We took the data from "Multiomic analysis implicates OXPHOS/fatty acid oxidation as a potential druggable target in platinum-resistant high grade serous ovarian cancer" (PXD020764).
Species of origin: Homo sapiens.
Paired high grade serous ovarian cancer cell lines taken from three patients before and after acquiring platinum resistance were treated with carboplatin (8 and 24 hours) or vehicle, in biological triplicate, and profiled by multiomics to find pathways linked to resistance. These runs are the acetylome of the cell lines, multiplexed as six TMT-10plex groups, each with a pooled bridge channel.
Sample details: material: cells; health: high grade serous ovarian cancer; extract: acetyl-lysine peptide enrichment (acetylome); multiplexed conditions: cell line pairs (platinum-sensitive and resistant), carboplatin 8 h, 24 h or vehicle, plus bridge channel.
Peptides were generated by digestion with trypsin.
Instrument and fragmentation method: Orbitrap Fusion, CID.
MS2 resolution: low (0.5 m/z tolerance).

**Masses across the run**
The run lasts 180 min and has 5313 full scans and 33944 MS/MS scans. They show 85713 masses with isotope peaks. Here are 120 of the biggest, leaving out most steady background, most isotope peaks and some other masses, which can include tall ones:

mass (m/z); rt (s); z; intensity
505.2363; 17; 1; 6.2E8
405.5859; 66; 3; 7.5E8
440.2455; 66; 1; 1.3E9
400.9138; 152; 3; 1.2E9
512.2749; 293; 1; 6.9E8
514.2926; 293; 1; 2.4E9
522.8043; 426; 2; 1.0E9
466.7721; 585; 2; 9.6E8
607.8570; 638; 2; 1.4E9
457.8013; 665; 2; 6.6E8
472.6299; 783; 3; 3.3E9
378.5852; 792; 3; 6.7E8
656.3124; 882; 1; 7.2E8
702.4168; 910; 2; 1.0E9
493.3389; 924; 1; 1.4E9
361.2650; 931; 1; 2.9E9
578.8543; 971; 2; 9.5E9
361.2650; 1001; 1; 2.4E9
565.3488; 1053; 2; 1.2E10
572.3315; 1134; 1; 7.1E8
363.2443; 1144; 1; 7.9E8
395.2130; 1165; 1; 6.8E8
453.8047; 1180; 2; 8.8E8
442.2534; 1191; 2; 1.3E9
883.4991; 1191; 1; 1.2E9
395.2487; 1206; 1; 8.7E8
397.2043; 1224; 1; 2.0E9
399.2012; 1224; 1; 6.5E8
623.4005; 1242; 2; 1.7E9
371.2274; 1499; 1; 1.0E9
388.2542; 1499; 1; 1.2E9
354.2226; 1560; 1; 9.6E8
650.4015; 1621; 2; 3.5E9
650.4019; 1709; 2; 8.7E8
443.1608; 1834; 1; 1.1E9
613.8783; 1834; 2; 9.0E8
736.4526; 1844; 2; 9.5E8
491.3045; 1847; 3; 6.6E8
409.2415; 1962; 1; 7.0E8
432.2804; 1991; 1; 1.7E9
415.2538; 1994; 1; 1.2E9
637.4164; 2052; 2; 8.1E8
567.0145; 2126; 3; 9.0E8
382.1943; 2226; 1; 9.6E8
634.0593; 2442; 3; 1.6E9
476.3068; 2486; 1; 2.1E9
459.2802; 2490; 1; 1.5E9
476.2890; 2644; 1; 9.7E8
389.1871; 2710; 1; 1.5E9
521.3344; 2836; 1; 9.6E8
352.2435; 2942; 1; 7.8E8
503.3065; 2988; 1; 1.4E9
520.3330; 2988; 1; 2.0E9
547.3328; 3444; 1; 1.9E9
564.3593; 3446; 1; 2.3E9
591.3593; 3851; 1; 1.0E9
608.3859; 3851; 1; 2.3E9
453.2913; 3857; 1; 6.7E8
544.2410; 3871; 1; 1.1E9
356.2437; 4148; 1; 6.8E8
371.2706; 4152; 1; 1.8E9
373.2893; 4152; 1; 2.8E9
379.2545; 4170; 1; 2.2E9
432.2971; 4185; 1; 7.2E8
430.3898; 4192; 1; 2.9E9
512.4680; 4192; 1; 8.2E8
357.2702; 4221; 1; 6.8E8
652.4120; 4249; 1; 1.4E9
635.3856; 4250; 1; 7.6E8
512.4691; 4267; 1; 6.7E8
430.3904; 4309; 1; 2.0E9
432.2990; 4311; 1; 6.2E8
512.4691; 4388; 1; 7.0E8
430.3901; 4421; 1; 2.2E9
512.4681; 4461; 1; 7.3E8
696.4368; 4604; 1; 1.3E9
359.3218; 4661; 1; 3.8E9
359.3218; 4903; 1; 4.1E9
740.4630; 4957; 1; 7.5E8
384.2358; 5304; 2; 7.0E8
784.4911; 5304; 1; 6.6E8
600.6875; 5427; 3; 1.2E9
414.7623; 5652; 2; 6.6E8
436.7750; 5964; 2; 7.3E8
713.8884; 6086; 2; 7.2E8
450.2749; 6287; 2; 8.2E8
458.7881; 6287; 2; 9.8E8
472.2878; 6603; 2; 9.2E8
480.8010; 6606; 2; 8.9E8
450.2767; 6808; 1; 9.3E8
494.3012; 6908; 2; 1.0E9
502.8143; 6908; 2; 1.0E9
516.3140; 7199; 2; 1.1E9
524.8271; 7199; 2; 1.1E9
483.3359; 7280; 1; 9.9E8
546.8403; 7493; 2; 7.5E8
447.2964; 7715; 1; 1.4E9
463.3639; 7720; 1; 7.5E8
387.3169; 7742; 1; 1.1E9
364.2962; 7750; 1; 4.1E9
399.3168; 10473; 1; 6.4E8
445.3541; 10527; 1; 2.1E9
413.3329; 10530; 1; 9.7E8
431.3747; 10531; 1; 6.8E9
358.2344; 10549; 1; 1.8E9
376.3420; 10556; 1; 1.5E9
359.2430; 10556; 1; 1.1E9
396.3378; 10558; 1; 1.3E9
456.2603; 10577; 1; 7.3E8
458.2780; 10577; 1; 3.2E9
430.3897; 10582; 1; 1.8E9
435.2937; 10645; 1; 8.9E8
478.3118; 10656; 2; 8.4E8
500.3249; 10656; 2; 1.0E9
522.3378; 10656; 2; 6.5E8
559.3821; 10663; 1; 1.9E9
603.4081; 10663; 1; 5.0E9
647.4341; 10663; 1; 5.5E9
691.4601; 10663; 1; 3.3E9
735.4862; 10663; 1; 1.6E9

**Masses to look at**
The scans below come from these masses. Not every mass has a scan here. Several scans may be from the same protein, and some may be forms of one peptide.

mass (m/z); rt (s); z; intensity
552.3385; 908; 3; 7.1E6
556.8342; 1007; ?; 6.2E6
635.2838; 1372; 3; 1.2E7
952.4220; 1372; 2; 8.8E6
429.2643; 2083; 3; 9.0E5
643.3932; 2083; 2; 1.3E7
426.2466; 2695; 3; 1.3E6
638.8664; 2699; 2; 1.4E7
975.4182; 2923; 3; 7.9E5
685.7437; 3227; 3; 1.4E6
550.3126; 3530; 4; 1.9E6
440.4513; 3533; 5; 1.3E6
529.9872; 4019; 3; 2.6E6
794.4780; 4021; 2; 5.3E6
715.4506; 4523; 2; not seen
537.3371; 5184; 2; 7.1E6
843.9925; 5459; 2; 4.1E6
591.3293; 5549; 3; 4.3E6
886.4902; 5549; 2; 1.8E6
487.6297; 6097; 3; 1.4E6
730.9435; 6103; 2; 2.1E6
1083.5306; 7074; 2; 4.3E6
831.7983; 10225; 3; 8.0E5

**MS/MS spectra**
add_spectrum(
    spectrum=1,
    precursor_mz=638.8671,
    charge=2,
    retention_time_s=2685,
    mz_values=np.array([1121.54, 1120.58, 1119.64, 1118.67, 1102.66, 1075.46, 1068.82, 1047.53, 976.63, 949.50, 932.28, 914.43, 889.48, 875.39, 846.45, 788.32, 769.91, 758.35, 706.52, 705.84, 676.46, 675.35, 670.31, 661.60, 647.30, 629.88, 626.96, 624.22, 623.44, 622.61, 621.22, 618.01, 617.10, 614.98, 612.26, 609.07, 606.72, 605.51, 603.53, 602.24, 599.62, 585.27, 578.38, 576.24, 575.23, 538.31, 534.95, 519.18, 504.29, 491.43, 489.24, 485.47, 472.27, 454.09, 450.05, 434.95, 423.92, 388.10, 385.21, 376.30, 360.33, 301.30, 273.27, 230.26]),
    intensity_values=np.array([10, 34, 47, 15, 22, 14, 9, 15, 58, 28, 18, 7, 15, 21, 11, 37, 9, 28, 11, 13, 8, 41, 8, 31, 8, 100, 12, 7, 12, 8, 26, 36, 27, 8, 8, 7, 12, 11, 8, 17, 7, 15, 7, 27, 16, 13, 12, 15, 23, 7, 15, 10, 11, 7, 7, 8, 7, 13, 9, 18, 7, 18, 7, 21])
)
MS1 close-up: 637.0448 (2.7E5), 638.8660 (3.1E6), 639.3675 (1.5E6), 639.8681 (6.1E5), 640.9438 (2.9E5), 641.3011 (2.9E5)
Fragment matches: a1 (273.27), b1 (301.30), a2 (360.33), y3-NH3 (385.21), b2 (388.10), y4-NH3 (472.27), y4 (489.24), a3 (491.43), b3 (519.18), b4 (576.24), y5-NH3 (585.27), y5 (602.24), precursor-H2O 2+ (629.88), a5 (647.30), b5 (675.35), b5 isotope (676.46), y7 (758.35), b6 (788.32), b7 (875.39), y8 (889.48), b8-H2O (914.43), b8 (932.28), y9 (976.63), b9 (1102.66)
Best match: [+229.1629]-ASMGVLSGK[+42.0106]R (99%)
Source protein: TP53-binding protein 1 (TP53BP1, Q12888)

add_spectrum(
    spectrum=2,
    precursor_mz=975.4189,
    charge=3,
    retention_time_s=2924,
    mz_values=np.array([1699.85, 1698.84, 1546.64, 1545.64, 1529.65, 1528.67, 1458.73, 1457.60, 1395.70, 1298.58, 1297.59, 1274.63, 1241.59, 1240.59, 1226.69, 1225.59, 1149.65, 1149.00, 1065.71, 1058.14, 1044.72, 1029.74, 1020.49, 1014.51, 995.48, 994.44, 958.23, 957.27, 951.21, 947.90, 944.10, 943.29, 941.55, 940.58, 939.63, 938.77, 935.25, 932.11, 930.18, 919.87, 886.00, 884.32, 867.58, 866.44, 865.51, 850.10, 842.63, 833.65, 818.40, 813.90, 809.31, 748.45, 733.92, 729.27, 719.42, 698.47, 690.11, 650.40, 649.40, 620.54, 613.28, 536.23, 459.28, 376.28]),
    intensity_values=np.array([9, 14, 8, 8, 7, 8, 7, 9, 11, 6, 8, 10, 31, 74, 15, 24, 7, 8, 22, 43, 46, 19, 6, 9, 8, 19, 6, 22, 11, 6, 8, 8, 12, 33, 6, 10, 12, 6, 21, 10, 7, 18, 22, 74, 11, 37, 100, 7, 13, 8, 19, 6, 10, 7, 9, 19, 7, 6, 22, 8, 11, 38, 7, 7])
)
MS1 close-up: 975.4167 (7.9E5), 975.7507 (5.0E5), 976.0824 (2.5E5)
Fragment matches: y1 (376.28), b2-H2O (459.28), y2 (536.23), y8 2+ (613.28), y3 (649.40), y3 isotope (650.40), y9 2+ (698.47), b10 2+ (729.27), y10 2+ (733.92), y4 (809.31), y11 2+ (813.90), y12 2+ (842.63), b12 2+ (850.10), y5 (866.44), y5 isotope (867.58), b5 (884.32), b13 2+ (930.18), y14 2+ (940.58), y6 (994.44), y6 isotope (995.48), b15 2+ (1029.74), b16 2+ (1058.14), y7 (1065.71), y8 (1225.59), y8 isotope (1226.69), b8 (1240.59), b8 isotope (1241.59), b19 2+ (1274.63), b9 (1297.59), b9 isotope (1298.58), y9 (1395.70), b10 (1457.60), b10 isotope (1458.73), b11 (1528.67), b11 isotope (1529.65), b12 (1698.84), b12 isotope (1699.85)
Best match: [+229.1629]-SC[+57.0215]C[+57.0215]SC[+57.0215]C[+57.0215]PVGC[+57.0215]AK[+42.0106]C[+57.0215]AQGC[+57.0215]IC[+57.0215]K[+229.1629] via the M+1 peak (99%)
Source protein: Metallothionein-2 (MT2A, P02795) (or a close relative)

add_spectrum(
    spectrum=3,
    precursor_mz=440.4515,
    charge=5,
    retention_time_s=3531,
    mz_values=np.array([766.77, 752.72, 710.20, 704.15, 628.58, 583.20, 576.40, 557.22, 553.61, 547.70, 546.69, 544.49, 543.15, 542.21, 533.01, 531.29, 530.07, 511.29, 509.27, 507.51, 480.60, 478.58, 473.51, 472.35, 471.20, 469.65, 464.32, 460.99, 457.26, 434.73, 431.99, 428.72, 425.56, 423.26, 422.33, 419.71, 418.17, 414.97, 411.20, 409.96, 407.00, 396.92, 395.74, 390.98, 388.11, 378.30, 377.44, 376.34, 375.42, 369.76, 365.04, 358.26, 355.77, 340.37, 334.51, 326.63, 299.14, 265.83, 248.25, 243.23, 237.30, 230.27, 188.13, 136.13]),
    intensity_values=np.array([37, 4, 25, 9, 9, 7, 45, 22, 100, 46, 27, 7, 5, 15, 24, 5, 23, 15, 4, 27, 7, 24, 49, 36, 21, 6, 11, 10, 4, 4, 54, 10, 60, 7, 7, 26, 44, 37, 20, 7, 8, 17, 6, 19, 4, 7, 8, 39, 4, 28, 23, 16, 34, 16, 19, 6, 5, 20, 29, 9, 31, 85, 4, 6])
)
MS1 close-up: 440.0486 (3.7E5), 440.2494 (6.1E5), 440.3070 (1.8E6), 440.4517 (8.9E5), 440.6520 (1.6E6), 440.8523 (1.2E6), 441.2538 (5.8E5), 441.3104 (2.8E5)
Fragment matches: imm Y (136.13), y2 2+ (237.30), y3 2+ (265.83), y4 2+ (334.51), b4 2+ (340.37), b1 (358.26), b7 3+ (365.04), y7 3+ (369.76), y1 (376.34), y1 isotope (377.44), y5 2+ (390.98), b5 2+ (396.92), b2 (471.20), y6 2+ (472.35), y2 (473.51), b6 2+ (478.58), y10 3+ (507.51), b3 (542.21), b3 isotope (543.15), b11 3+ (557.22), b12 3+ (576.40), b8 2+ (628.58), y9 2+ (704.15), b9 2+ (710.20), b10 2+ (766.77)
Best match: [+229.1629]-QLAHIYHYYIHGPK[+229.1629] (99%)
Source protein: Structural maintenance of chromosomes flexible hinge domain-containing protein 1 (SMCHD1, A6NHR9)

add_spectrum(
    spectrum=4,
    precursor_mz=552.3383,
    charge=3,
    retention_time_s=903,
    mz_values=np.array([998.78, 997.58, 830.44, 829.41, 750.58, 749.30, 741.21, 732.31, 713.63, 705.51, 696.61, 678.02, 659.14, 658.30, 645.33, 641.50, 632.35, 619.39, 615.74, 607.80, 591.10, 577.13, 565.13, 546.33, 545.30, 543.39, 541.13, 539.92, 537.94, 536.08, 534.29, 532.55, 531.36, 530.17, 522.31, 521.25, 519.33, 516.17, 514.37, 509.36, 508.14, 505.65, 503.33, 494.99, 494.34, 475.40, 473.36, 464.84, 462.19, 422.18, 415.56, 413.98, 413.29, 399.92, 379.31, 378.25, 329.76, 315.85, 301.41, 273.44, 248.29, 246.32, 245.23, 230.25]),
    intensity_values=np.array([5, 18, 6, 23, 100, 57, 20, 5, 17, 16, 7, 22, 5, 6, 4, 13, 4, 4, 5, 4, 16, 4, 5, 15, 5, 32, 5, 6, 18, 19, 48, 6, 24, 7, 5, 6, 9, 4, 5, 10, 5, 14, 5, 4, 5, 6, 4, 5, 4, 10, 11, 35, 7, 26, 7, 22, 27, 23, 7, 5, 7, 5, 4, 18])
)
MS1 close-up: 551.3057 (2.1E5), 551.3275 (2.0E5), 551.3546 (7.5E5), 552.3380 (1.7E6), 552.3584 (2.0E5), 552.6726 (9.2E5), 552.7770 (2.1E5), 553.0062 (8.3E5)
Fragment matches: y2 (246.32), b2 2+ (329.76), b3 2+ (378.25), b4 2+ (413.98), y7 2+ (415.56), y4 (475.40), b6 2+ (505.65), precursor-H2O 3+ (546.33), b7 2+ (591.10), b8 2+ or b2-NH3 (641.50), y5 (645.33), y10 2+ (678.02), b9 2+ (705.51), y6 (732.31), b10 2+ (741.21), y7 (829.41), y7 isotope (830.44), y9 (997.58), y9 isotope (998.78)
Best match: [+229.1629]-AK[+229.1629]PAPSK[+42.0106]TQAR (99%)
Source protein: Activator of 90 kDa heat shock protein ATPase homolog 1 (AHSA1, O95433)

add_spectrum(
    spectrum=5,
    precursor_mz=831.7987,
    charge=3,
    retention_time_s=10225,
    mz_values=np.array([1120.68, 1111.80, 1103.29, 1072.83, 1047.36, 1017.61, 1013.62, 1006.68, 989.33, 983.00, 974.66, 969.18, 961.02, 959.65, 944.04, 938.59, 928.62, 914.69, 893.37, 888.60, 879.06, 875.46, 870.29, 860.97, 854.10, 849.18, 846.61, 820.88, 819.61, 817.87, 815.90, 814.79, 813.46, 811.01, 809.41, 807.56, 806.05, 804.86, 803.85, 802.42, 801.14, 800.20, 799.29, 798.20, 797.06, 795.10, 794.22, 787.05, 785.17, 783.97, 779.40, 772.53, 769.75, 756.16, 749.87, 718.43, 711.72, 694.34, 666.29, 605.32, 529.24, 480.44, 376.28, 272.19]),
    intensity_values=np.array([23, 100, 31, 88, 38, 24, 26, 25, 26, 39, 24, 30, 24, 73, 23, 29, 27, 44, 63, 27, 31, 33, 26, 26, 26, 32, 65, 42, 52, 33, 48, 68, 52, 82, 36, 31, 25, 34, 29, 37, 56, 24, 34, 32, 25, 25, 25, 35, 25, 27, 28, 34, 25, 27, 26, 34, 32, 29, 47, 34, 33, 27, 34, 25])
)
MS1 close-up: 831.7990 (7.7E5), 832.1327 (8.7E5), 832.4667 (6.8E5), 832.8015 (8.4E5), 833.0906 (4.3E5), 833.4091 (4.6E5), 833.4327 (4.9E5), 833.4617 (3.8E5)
Fragment matches: y2 (272.19), b6 2+ (480.44), y4 (529.24), b3 (605.32), y5 (666.29), y11 2+ (711.72), b4 (718.43), y6 (779.40), b11 2+ (801.14), b5 (846.61), b12-H2O 2+ (849.18), y14 2+ (888.60), y7 (893.37), b13 2+ (914.69), b6 (959.65), b14 2+ (983.00), y8 (1006.68), y16-H2O 2+ (1017.61), b15 2+ (1047.36), b7 (1072.83), b16 2+ (1111.80), y9 (1120.68)
Best match: [+229.1629]-LVYIQLLWDNINLHQEPR (99%)
Source protein: DENN domain-containing protein 4C (DENND4C, Q5VZ89)

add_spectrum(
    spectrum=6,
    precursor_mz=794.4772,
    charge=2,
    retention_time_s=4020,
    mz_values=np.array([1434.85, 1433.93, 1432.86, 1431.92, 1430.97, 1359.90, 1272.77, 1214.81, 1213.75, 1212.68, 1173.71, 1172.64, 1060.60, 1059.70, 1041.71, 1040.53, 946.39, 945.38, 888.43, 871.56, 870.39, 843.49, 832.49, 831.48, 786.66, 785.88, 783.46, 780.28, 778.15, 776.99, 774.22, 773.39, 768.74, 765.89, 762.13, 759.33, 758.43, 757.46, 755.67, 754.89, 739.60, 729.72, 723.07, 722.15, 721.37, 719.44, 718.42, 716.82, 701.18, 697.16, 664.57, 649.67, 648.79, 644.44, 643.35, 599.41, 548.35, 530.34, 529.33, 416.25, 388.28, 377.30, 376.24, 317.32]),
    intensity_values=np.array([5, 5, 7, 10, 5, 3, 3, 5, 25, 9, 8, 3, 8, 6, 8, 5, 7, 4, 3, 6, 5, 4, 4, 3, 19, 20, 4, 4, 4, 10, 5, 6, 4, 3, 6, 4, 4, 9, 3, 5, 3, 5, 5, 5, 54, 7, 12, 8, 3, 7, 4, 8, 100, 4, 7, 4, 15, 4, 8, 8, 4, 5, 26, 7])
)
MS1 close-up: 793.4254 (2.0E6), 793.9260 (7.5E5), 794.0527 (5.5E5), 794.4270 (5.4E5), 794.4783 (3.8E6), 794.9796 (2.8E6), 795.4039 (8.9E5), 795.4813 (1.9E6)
Fragment matches: b1 (317.32), y1 (376.24), y1 isotope (377.30), a2 (388.28), b2 (416.25), b3 (529.33), y3 (548.35), b4 (643.35), y4 (718.42), y4 isotope (719.44), b5 (757.46), b5 isotope (758.43), y5 (831.48), b6 (870.39), b7 (1040.53), y7 (1059.70), y8 (1172.64), b9 (1212.68)
Best match: [+229.1629]-SVLNNLK[+42.0106]GDK[+229.1629] (99%)
Source protein: General transcription factor IIE subunit 1 (GTF2E1, P29083)

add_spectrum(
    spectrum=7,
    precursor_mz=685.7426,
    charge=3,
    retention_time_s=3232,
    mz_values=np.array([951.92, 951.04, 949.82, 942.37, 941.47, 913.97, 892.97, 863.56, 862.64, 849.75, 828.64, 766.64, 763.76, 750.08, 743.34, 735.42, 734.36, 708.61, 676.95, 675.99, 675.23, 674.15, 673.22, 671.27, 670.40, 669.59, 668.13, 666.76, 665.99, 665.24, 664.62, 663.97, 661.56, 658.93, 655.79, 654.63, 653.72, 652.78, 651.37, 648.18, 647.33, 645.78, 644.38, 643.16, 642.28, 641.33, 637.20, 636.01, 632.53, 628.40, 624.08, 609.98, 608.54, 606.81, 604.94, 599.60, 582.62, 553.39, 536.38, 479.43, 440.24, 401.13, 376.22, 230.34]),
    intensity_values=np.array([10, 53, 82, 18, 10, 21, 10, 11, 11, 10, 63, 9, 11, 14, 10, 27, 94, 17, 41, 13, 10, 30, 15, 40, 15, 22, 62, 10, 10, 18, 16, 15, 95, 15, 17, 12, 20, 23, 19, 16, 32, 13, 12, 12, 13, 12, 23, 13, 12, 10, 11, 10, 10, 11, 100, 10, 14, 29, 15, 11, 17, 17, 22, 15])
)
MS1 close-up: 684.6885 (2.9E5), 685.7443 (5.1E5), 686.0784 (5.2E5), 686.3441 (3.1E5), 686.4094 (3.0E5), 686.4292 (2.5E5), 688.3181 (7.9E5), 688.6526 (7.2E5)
Fragment matches: y1 (376.22), y2 (536.38), b9 2+ (604.94), y3 or y9 2+ (637.20), b10 2+ (661.56), y4 (734.36), y4 isotope (735.42), y11 2+ (763.76)
Best match: [+229.1629]-TQARPVGVK[+42.0106]IPTC[+57.0215]K[+229.1629] (98%)
Source protein: Activator of 90 kDa heat shock protein ATPase homolog 1 (AHSA1, O95433)

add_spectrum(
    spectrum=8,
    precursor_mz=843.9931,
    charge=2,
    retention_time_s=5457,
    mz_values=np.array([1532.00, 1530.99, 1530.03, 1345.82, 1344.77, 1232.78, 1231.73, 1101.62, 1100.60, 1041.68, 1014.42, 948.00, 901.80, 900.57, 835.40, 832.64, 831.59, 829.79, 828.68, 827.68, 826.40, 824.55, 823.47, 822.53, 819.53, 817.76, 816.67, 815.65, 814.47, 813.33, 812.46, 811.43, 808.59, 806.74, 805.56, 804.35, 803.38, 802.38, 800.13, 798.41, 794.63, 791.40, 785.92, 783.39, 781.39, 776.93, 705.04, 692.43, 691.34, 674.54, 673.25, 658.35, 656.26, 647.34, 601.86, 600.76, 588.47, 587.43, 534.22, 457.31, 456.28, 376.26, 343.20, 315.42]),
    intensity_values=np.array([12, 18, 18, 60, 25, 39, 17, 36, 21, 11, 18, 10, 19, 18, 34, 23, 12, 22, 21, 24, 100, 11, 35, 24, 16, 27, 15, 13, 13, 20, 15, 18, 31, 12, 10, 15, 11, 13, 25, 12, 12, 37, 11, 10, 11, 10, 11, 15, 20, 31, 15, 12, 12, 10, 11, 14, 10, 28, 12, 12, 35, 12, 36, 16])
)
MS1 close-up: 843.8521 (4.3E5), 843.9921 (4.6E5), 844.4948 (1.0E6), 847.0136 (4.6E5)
Fragment matches: a1 or y7-H2O 2+ (315.42), b1 (343.20), b2 (456.28), b2 isotope (457.31), y6 (534.22), b3 (587.43), b3 isotope (588.47), y7 (647.34), b4 (674.54), a5 (816.67), b5-H2O or y9-NH3 (826.40), b5-NH3 (827.68), precursor-H2O 2+ (835.40), y11 (1100.60), y12 (1231.73), y13 (1344.77)
Best match: [+229.1629]-ILMSK[+42.0106]PVLSGGTGR (90%)
Source protein: MYND-type zinc finger-containing chromatin reader ZMYND8 (ZMYND8, Q9ULU4)

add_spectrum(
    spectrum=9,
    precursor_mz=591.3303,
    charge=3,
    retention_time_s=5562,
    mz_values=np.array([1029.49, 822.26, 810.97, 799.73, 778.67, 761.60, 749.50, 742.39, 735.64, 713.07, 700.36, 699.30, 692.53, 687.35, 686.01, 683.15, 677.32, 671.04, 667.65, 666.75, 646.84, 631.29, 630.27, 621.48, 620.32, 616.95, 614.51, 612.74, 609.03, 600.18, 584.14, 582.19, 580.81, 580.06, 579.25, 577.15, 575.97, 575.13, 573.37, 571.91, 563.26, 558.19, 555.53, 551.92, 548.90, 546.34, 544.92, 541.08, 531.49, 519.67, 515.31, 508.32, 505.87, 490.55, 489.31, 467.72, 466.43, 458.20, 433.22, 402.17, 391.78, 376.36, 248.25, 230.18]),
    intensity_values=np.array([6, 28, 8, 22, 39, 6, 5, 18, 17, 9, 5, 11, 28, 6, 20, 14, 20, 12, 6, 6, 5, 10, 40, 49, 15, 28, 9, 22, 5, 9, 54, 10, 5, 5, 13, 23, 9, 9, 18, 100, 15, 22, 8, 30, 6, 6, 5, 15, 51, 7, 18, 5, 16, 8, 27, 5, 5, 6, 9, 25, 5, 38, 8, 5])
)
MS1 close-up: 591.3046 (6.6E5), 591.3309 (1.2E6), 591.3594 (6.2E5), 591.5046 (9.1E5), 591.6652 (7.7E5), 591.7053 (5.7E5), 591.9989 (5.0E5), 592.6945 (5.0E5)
Fragment matches: y3 (402.17), b7 2+ (458.20), y12 3+ (467.72), b8 2+ (515.31), y4 (531.49), b9 2+ (571.91), b4 (600.18), b10 2+ (621.48), y5 (630.27), y5 isotope (631.29), b11 2+ (686.01), b5 (687.35), b13 2+ (799.73), b8 (1029.49)
Best match: [+229.1629]-AADISLDNLVEGK[+42.0106]R (99%)
Source protein: TP53-binding protein 1 (TP53BP1, Q12888)

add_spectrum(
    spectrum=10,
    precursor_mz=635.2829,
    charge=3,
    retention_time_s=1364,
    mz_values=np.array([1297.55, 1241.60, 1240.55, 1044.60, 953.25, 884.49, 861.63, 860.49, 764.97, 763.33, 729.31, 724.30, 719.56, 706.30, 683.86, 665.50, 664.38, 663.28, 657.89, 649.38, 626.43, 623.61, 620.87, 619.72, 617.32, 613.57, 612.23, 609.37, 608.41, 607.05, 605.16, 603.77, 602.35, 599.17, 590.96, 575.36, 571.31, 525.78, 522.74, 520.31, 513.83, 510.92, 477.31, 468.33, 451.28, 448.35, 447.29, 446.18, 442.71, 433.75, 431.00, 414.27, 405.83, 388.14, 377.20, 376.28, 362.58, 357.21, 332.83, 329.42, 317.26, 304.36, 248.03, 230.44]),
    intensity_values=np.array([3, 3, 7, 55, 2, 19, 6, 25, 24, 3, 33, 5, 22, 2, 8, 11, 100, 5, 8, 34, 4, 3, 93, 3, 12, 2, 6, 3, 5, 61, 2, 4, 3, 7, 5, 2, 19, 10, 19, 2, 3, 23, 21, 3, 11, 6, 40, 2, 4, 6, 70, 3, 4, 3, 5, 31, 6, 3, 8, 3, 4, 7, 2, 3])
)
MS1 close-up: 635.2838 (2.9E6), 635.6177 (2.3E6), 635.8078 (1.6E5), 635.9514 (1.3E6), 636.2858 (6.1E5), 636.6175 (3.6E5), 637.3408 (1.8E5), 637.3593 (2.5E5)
Fragment matches: y3 2+ (304.36), b1 (317.26), y4 2+ (332.83), y1 (376.28), y1 isotope (377.20), y6 2+ (431.00), y2 (447.29), y2 isotope (448.35), b2 (477.31), y7 2+ (510.92), b6-H2O 2+ (513.83), b6 2+ (522.74), b7 2+ (571.31), y8 2+ (590.96), b8 2+ (620.87), b9 2+ (649.38), y4 (664.38), y4 isotope (665.50), b4-H2O (706.30), b4 (724.30), b10 2+ (729.31), y5 (763.33), b11 2+ (764.97), y6 (860.49), y6 isotope (861.63), b5 (884.49), b8 (1240.55), b8 isotope (1241.60), b9 (1297.55)
Best match: [+229.1629]-SC[+57.0215]C[+57.0215]SC[+57.0215]C[+57.0215]PVGC[+57.0215]AK[+229.1629] (99%)
Source protein: Metallothionein-2 (MT2A, P02795) (or a close relative)

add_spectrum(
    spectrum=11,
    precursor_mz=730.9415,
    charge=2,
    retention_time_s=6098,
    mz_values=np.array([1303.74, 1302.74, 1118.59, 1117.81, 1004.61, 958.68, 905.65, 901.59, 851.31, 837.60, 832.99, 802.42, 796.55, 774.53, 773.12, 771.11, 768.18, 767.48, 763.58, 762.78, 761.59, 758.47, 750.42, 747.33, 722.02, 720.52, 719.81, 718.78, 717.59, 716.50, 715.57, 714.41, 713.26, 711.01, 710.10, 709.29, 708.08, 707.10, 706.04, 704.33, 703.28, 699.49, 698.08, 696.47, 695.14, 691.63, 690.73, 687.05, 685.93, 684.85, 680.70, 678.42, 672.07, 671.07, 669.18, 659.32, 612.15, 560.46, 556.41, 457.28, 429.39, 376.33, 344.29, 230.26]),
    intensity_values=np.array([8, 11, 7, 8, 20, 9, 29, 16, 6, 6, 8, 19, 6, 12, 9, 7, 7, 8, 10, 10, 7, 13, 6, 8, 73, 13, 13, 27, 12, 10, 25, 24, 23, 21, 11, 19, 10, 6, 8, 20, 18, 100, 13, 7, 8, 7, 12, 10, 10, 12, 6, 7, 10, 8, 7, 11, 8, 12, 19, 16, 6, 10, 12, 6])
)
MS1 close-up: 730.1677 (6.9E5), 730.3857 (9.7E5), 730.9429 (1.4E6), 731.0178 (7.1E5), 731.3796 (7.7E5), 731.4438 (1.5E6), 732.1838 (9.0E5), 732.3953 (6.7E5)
Fragment matches: b1 (344.29), a2 (429.39), b2 (457.28), b3 (556.41), y5 (560.46), y6 (659.32), precursor-H2O 2+ (722.02), y7 (758.47), a5 (774.53), b5 (802.42), b6 (901.59), y8 (905.65), b7 (958.68), y9 (1004.61), y10 (1117.81)
Best match: [+229.1629]-NLVFVVGLSQR (99%)
Source protein: CCR4-NOT transcription complex subunit 4 (CNOT4, O95628)

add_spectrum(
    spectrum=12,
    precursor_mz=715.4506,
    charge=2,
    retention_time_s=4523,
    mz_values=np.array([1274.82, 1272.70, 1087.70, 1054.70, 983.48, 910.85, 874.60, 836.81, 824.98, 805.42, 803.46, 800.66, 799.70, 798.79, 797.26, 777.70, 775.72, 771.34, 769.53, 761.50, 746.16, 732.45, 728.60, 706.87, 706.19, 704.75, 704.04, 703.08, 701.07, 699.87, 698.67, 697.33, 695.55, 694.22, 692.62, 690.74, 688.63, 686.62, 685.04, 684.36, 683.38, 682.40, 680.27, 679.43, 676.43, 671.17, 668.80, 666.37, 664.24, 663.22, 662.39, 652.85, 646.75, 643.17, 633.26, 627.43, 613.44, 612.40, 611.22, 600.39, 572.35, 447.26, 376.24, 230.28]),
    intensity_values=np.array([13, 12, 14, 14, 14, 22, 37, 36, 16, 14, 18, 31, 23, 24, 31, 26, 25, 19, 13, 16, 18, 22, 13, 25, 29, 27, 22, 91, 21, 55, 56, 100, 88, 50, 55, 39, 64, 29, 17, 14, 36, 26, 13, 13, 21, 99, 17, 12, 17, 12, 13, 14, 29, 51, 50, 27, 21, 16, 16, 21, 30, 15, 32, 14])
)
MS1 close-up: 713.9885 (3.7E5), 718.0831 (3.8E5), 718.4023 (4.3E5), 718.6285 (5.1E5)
Fragment matches: y1 (376.24), y2 (447.26), b3 (627.43), y3 (633.26), b4-H2O (680.27), y4 (732.45), b5 (797.26), y5 (803.46), b6 (983.48), b7 (1054.70), y7 (1087.70)
Best match: [+229.1629]-LNK[+42.0106]AVWAK[+229.1629] (90%)
Source protein: Large ribosomal subunit protein eL31 (RPL31, P62899)

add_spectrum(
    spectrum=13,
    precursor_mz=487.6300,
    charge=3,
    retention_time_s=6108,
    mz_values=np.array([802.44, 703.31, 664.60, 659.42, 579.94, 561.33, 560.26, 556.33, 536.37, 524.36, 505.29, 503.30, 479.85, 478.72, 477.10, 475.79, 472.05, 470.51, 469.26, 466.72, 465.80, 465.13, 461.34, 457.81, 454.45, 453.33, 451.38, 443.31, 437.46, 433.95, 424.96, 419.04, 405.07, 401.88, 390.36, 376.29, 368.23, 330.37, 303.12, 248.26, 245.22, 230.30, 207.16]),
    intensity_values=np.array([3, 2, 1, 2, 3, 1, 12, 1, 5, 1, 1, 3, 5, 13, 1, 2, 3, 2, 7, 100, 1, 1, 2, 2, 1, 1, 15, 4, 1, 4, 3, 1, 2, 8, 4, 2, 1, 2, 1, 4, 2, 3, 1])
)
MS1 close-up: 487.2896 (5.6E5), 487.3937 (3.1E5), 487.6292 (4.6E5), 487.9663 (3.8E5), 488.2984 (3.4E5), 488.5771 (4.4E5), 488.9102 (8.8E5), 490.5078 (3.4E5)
The same neutral mass as scan 11, at another charge and at about the same time. The peaks in common include that scan's b5, y5 and y6.
Fragment matches: y6 2+ (330.37), b5 2+ (401.88), b6 2+ (451.38), y4 (503.30), b8 2+ (536.37), y5 (560.26), y5 isotope (561.33), b9 2+ (579.94), y6 (659.42), b4 (703.31), b5 (802.44)
Best match: [+229.1629]-NLVFVVGLSQR (90%)
Source protein: CCR4-NOT transcription complex subunit 4 (CNOT4, O95628)

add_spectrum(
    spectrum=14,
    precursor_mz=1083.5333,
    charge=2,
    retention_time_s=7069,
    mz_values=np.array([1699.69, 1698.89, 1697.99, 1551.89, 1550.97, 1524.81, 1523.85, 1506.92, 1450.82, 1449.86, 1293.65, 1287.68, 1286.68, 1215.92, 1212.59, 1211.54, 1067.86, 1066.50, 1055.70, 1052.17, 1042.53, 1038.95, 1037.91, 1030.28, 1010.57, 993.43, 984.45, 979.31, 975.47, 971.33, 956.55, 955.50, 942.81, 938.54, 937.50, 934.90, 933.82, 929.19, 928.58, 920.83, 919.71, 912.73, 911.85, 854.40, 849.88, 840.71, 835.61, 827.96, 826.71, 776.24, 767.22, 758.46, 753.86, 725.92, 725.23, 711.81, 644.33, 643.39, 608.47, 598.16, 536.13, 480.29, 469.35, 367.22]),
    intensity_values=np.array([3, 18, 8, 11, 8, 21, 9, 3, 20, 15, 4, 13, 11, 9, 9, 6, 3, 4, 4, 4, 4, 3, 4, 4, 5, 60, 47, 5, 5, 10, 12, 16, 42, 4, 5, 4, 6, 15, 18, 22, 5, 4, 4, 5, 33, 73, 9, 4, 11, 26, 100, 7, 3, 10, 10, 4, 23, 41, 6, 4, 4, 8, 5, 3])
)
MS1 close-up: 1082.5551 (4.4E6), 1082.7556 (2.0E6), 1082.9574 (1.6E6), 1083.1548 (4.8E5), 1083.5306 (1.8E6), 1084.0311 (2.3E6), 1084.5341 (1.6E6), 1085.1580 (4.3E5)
Fragment matches: b1 (367.22), y3 (469.35), b2 (480.29), y4-H2O (598.16), b3 (643.39), b11 2+ (776.24), b12 2+ (849.88), b5 (854.40), b6-H2O (937.50), b13 2+ (942.81), b6 (955.50), b14 2+ (993.43), y9 (1211.54), b9 (1286.68), b10 (1449.86), y12 (1523.85), b11 (1550.97), b12 (1697.99)
Best match: [+229.1629]-HLYPNTPYAYTFWTY (99%)
Source protein: DNA repair nuclease/redox regulator APEX1 (APEX1, P27695)

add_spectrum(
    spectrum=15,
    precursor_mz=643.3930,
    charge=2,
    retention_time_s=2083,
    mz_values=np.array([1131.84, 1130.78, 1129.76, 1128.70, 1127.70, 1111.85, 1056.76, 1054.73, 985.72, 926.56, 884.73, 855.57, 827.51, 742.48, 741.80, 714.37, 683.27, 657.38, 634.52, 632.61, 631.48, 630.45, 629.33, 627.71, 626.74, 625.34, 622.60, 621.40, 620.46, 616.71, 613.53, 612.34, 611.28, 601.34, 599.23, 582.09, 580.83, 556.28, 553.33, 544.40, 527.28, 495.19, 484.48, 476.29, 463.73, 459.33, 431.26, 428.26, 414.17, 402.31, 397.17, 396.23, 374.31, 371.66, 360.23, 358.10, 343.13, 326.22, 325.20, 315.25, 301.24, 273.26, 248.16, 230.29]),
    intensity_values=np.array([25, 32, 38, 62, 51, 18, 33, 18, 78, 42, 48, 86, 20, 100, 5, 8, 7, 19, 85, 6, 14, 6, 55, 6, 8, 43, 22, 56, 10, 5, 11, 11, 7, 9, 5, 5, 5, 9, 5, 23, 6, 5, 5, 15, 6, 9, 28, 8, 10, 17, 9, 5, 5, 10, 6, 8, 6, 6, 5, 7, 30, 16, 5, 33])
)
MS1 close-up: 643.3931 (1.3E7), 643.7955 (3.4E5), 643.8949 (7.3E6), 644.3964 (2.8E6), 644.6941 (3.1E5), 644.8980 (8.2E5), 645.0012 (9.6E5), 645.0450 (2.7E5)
Fragment matches: a1 (273.26), b1 (301.24), y3-NH3 (343.13), y3 (360.23), a2 (374.31), b2 (402.31), y4-NH3 or y7 2+ (414.17), b6 2+ (428.26), y4 or a3 (431.26), b3 (459.33), y5-NH3 (527.28), y5 (544.40), a4 (601.34), b4-H2O (611.28), b4-NH3 (612.34), b4 (629.33), b4 isotope (630.45), precursor-H2O 2+ (634.52), y6 (657.38), b5 (742.48), y7 (827.51), b6 (855.57), y8 (884.73), b7 (926.56), y9 (985.72), b8 (1054.73), b9 (1111.85)
Best match: [+229.1629]-ATGK[+42.0106]LIAQGR (99%)
Source protein: Acyl-coenzyme A thioesterase 13 (ACOT13, Q9NPJ3)

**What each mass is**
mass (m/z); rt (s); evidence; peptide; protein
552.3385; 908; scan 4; [+229.1629]-AK[+229.1629]PAPSK[+42.0106]TQAR; AHSA1
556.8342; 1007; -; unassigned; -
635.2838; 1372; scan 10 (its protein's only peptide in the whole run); [+229.1629]-SC[+57.0215]C[+57.0215]SC[+57.0215]C[+57.0215]PVGC[+57.0215]AK[+229.1629]; MT2A (or a close relative) (rests on one peptide)
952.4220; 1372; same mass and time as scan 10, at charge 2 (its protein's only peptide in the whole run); [+229.1629]-SC[+57.0215]C[+57.0215]SC[+57.0215]C[+57.0215]PVGC[+57.0215]AK[+229.1629]; MT2A (or a close relative) (rests on one peptide)
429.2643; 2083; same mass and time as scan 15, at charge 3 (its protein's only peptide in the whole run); [+229.1629]-ATGK[+42.0106]LIAQGR; ACOT13 (rests on one peptide)
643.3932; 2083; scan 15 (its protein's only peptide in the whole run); [+229.1629]-ATGK[+42.0106]LIAQGR; ACOT13 (rests on one peptide)
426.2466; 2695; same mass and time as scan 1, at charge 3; [+229.1629]-ASMGVLSGK[+42.0106]R; TP53BP1
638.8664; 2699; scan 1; [+229.1629]-ASMGVLSGK[+42.0106]R; TP53BP1
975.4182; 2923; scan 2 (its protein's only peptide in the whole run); [+229.1629]-SC[+57.0215]C[+57.0215]SC[+57.0215]C[+57.0215]PVGC[+57.0215]AK[+42.0106]C[+57.0215]AQGC[+57.0215]IC[+57.0215]K[+229.1629] via the M+1 peak; MT2A (or a close relative) (rests on one peptide)
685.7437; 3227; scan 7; [+229.1629]-TQARPVGVK[+42.0106]IPTC[+57.0215]K[+229.1629]; AHSA1
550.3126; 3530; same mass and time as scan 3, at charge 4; [+229.1629]-QLAHIYHYYIHGPK[+229.1629]; SMCHD1
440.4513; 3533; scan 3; [+229.1629]-QLAHIYHYYIHGPK[+229.1629]; SMCHD1
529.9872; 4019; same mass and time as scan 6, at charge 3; [+229.1629]-SVLNNLK[+42.0106]GDK[+229.1629]; GTF2E1
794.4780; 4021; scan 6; [+229.1629]-SVLNNLK[+42.0106]GDK[+229.1629]; GTF2E1
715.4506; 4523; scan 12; [+229.1629]-LNK[+42.0106]AVWAK[+229.1629]; RPL31
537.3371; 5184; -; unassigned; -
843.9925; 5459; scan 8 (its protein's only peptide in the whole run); [+229.1629]-ILMSK[+42.0106]PVLSGGTGR; ZMYND8 (rests on one peptide)
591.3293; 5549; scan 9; [+229.1629]-AADISLDNLVEGK[+42.0106]R; TP53BP1
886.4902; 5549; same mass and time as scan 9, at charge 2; [+229.1629]-AADISLDNLVEGK[+42.0106]R; TP53BP1
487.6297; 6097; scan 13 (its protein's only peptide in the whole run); [+229.1629]-NLVFVVGLSQR; CNOT4 (rests on one peptide)
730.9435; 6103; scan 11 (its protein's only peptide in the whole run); [+229.1629]-NLVFVVGLSQR; CNOT4 (rests on one peptide)
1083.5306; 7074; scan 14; [+229.1629]-HLYPNTPYAYTFWTY; APEX1
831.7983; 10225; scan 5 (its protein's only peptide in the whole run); [+229.1629]-LVYIQLLWDNINLHQEPR; DENND4C (rests on one peptide)

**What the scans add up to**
- Scans 1 and 9: 2 peptides of TP53-binding protein 1 (TP53BP1, Q12888). These scans cover residues 1614-1627 and 1659-1668 of its 1972 residues.
- Scans 2 and 10: 2 peptides of Metallothionein-2 (MT2A, P02795). These scans cover residues 32-51 of its 61 residues. Each could also come from a close relative.
- Scans 4 and 7: 2 peptides of Activator of 90 kDa heat shock protein ATPase homolog 1 (AHSA1, O95433). These scans cover residues 188-208 of its 338 residues.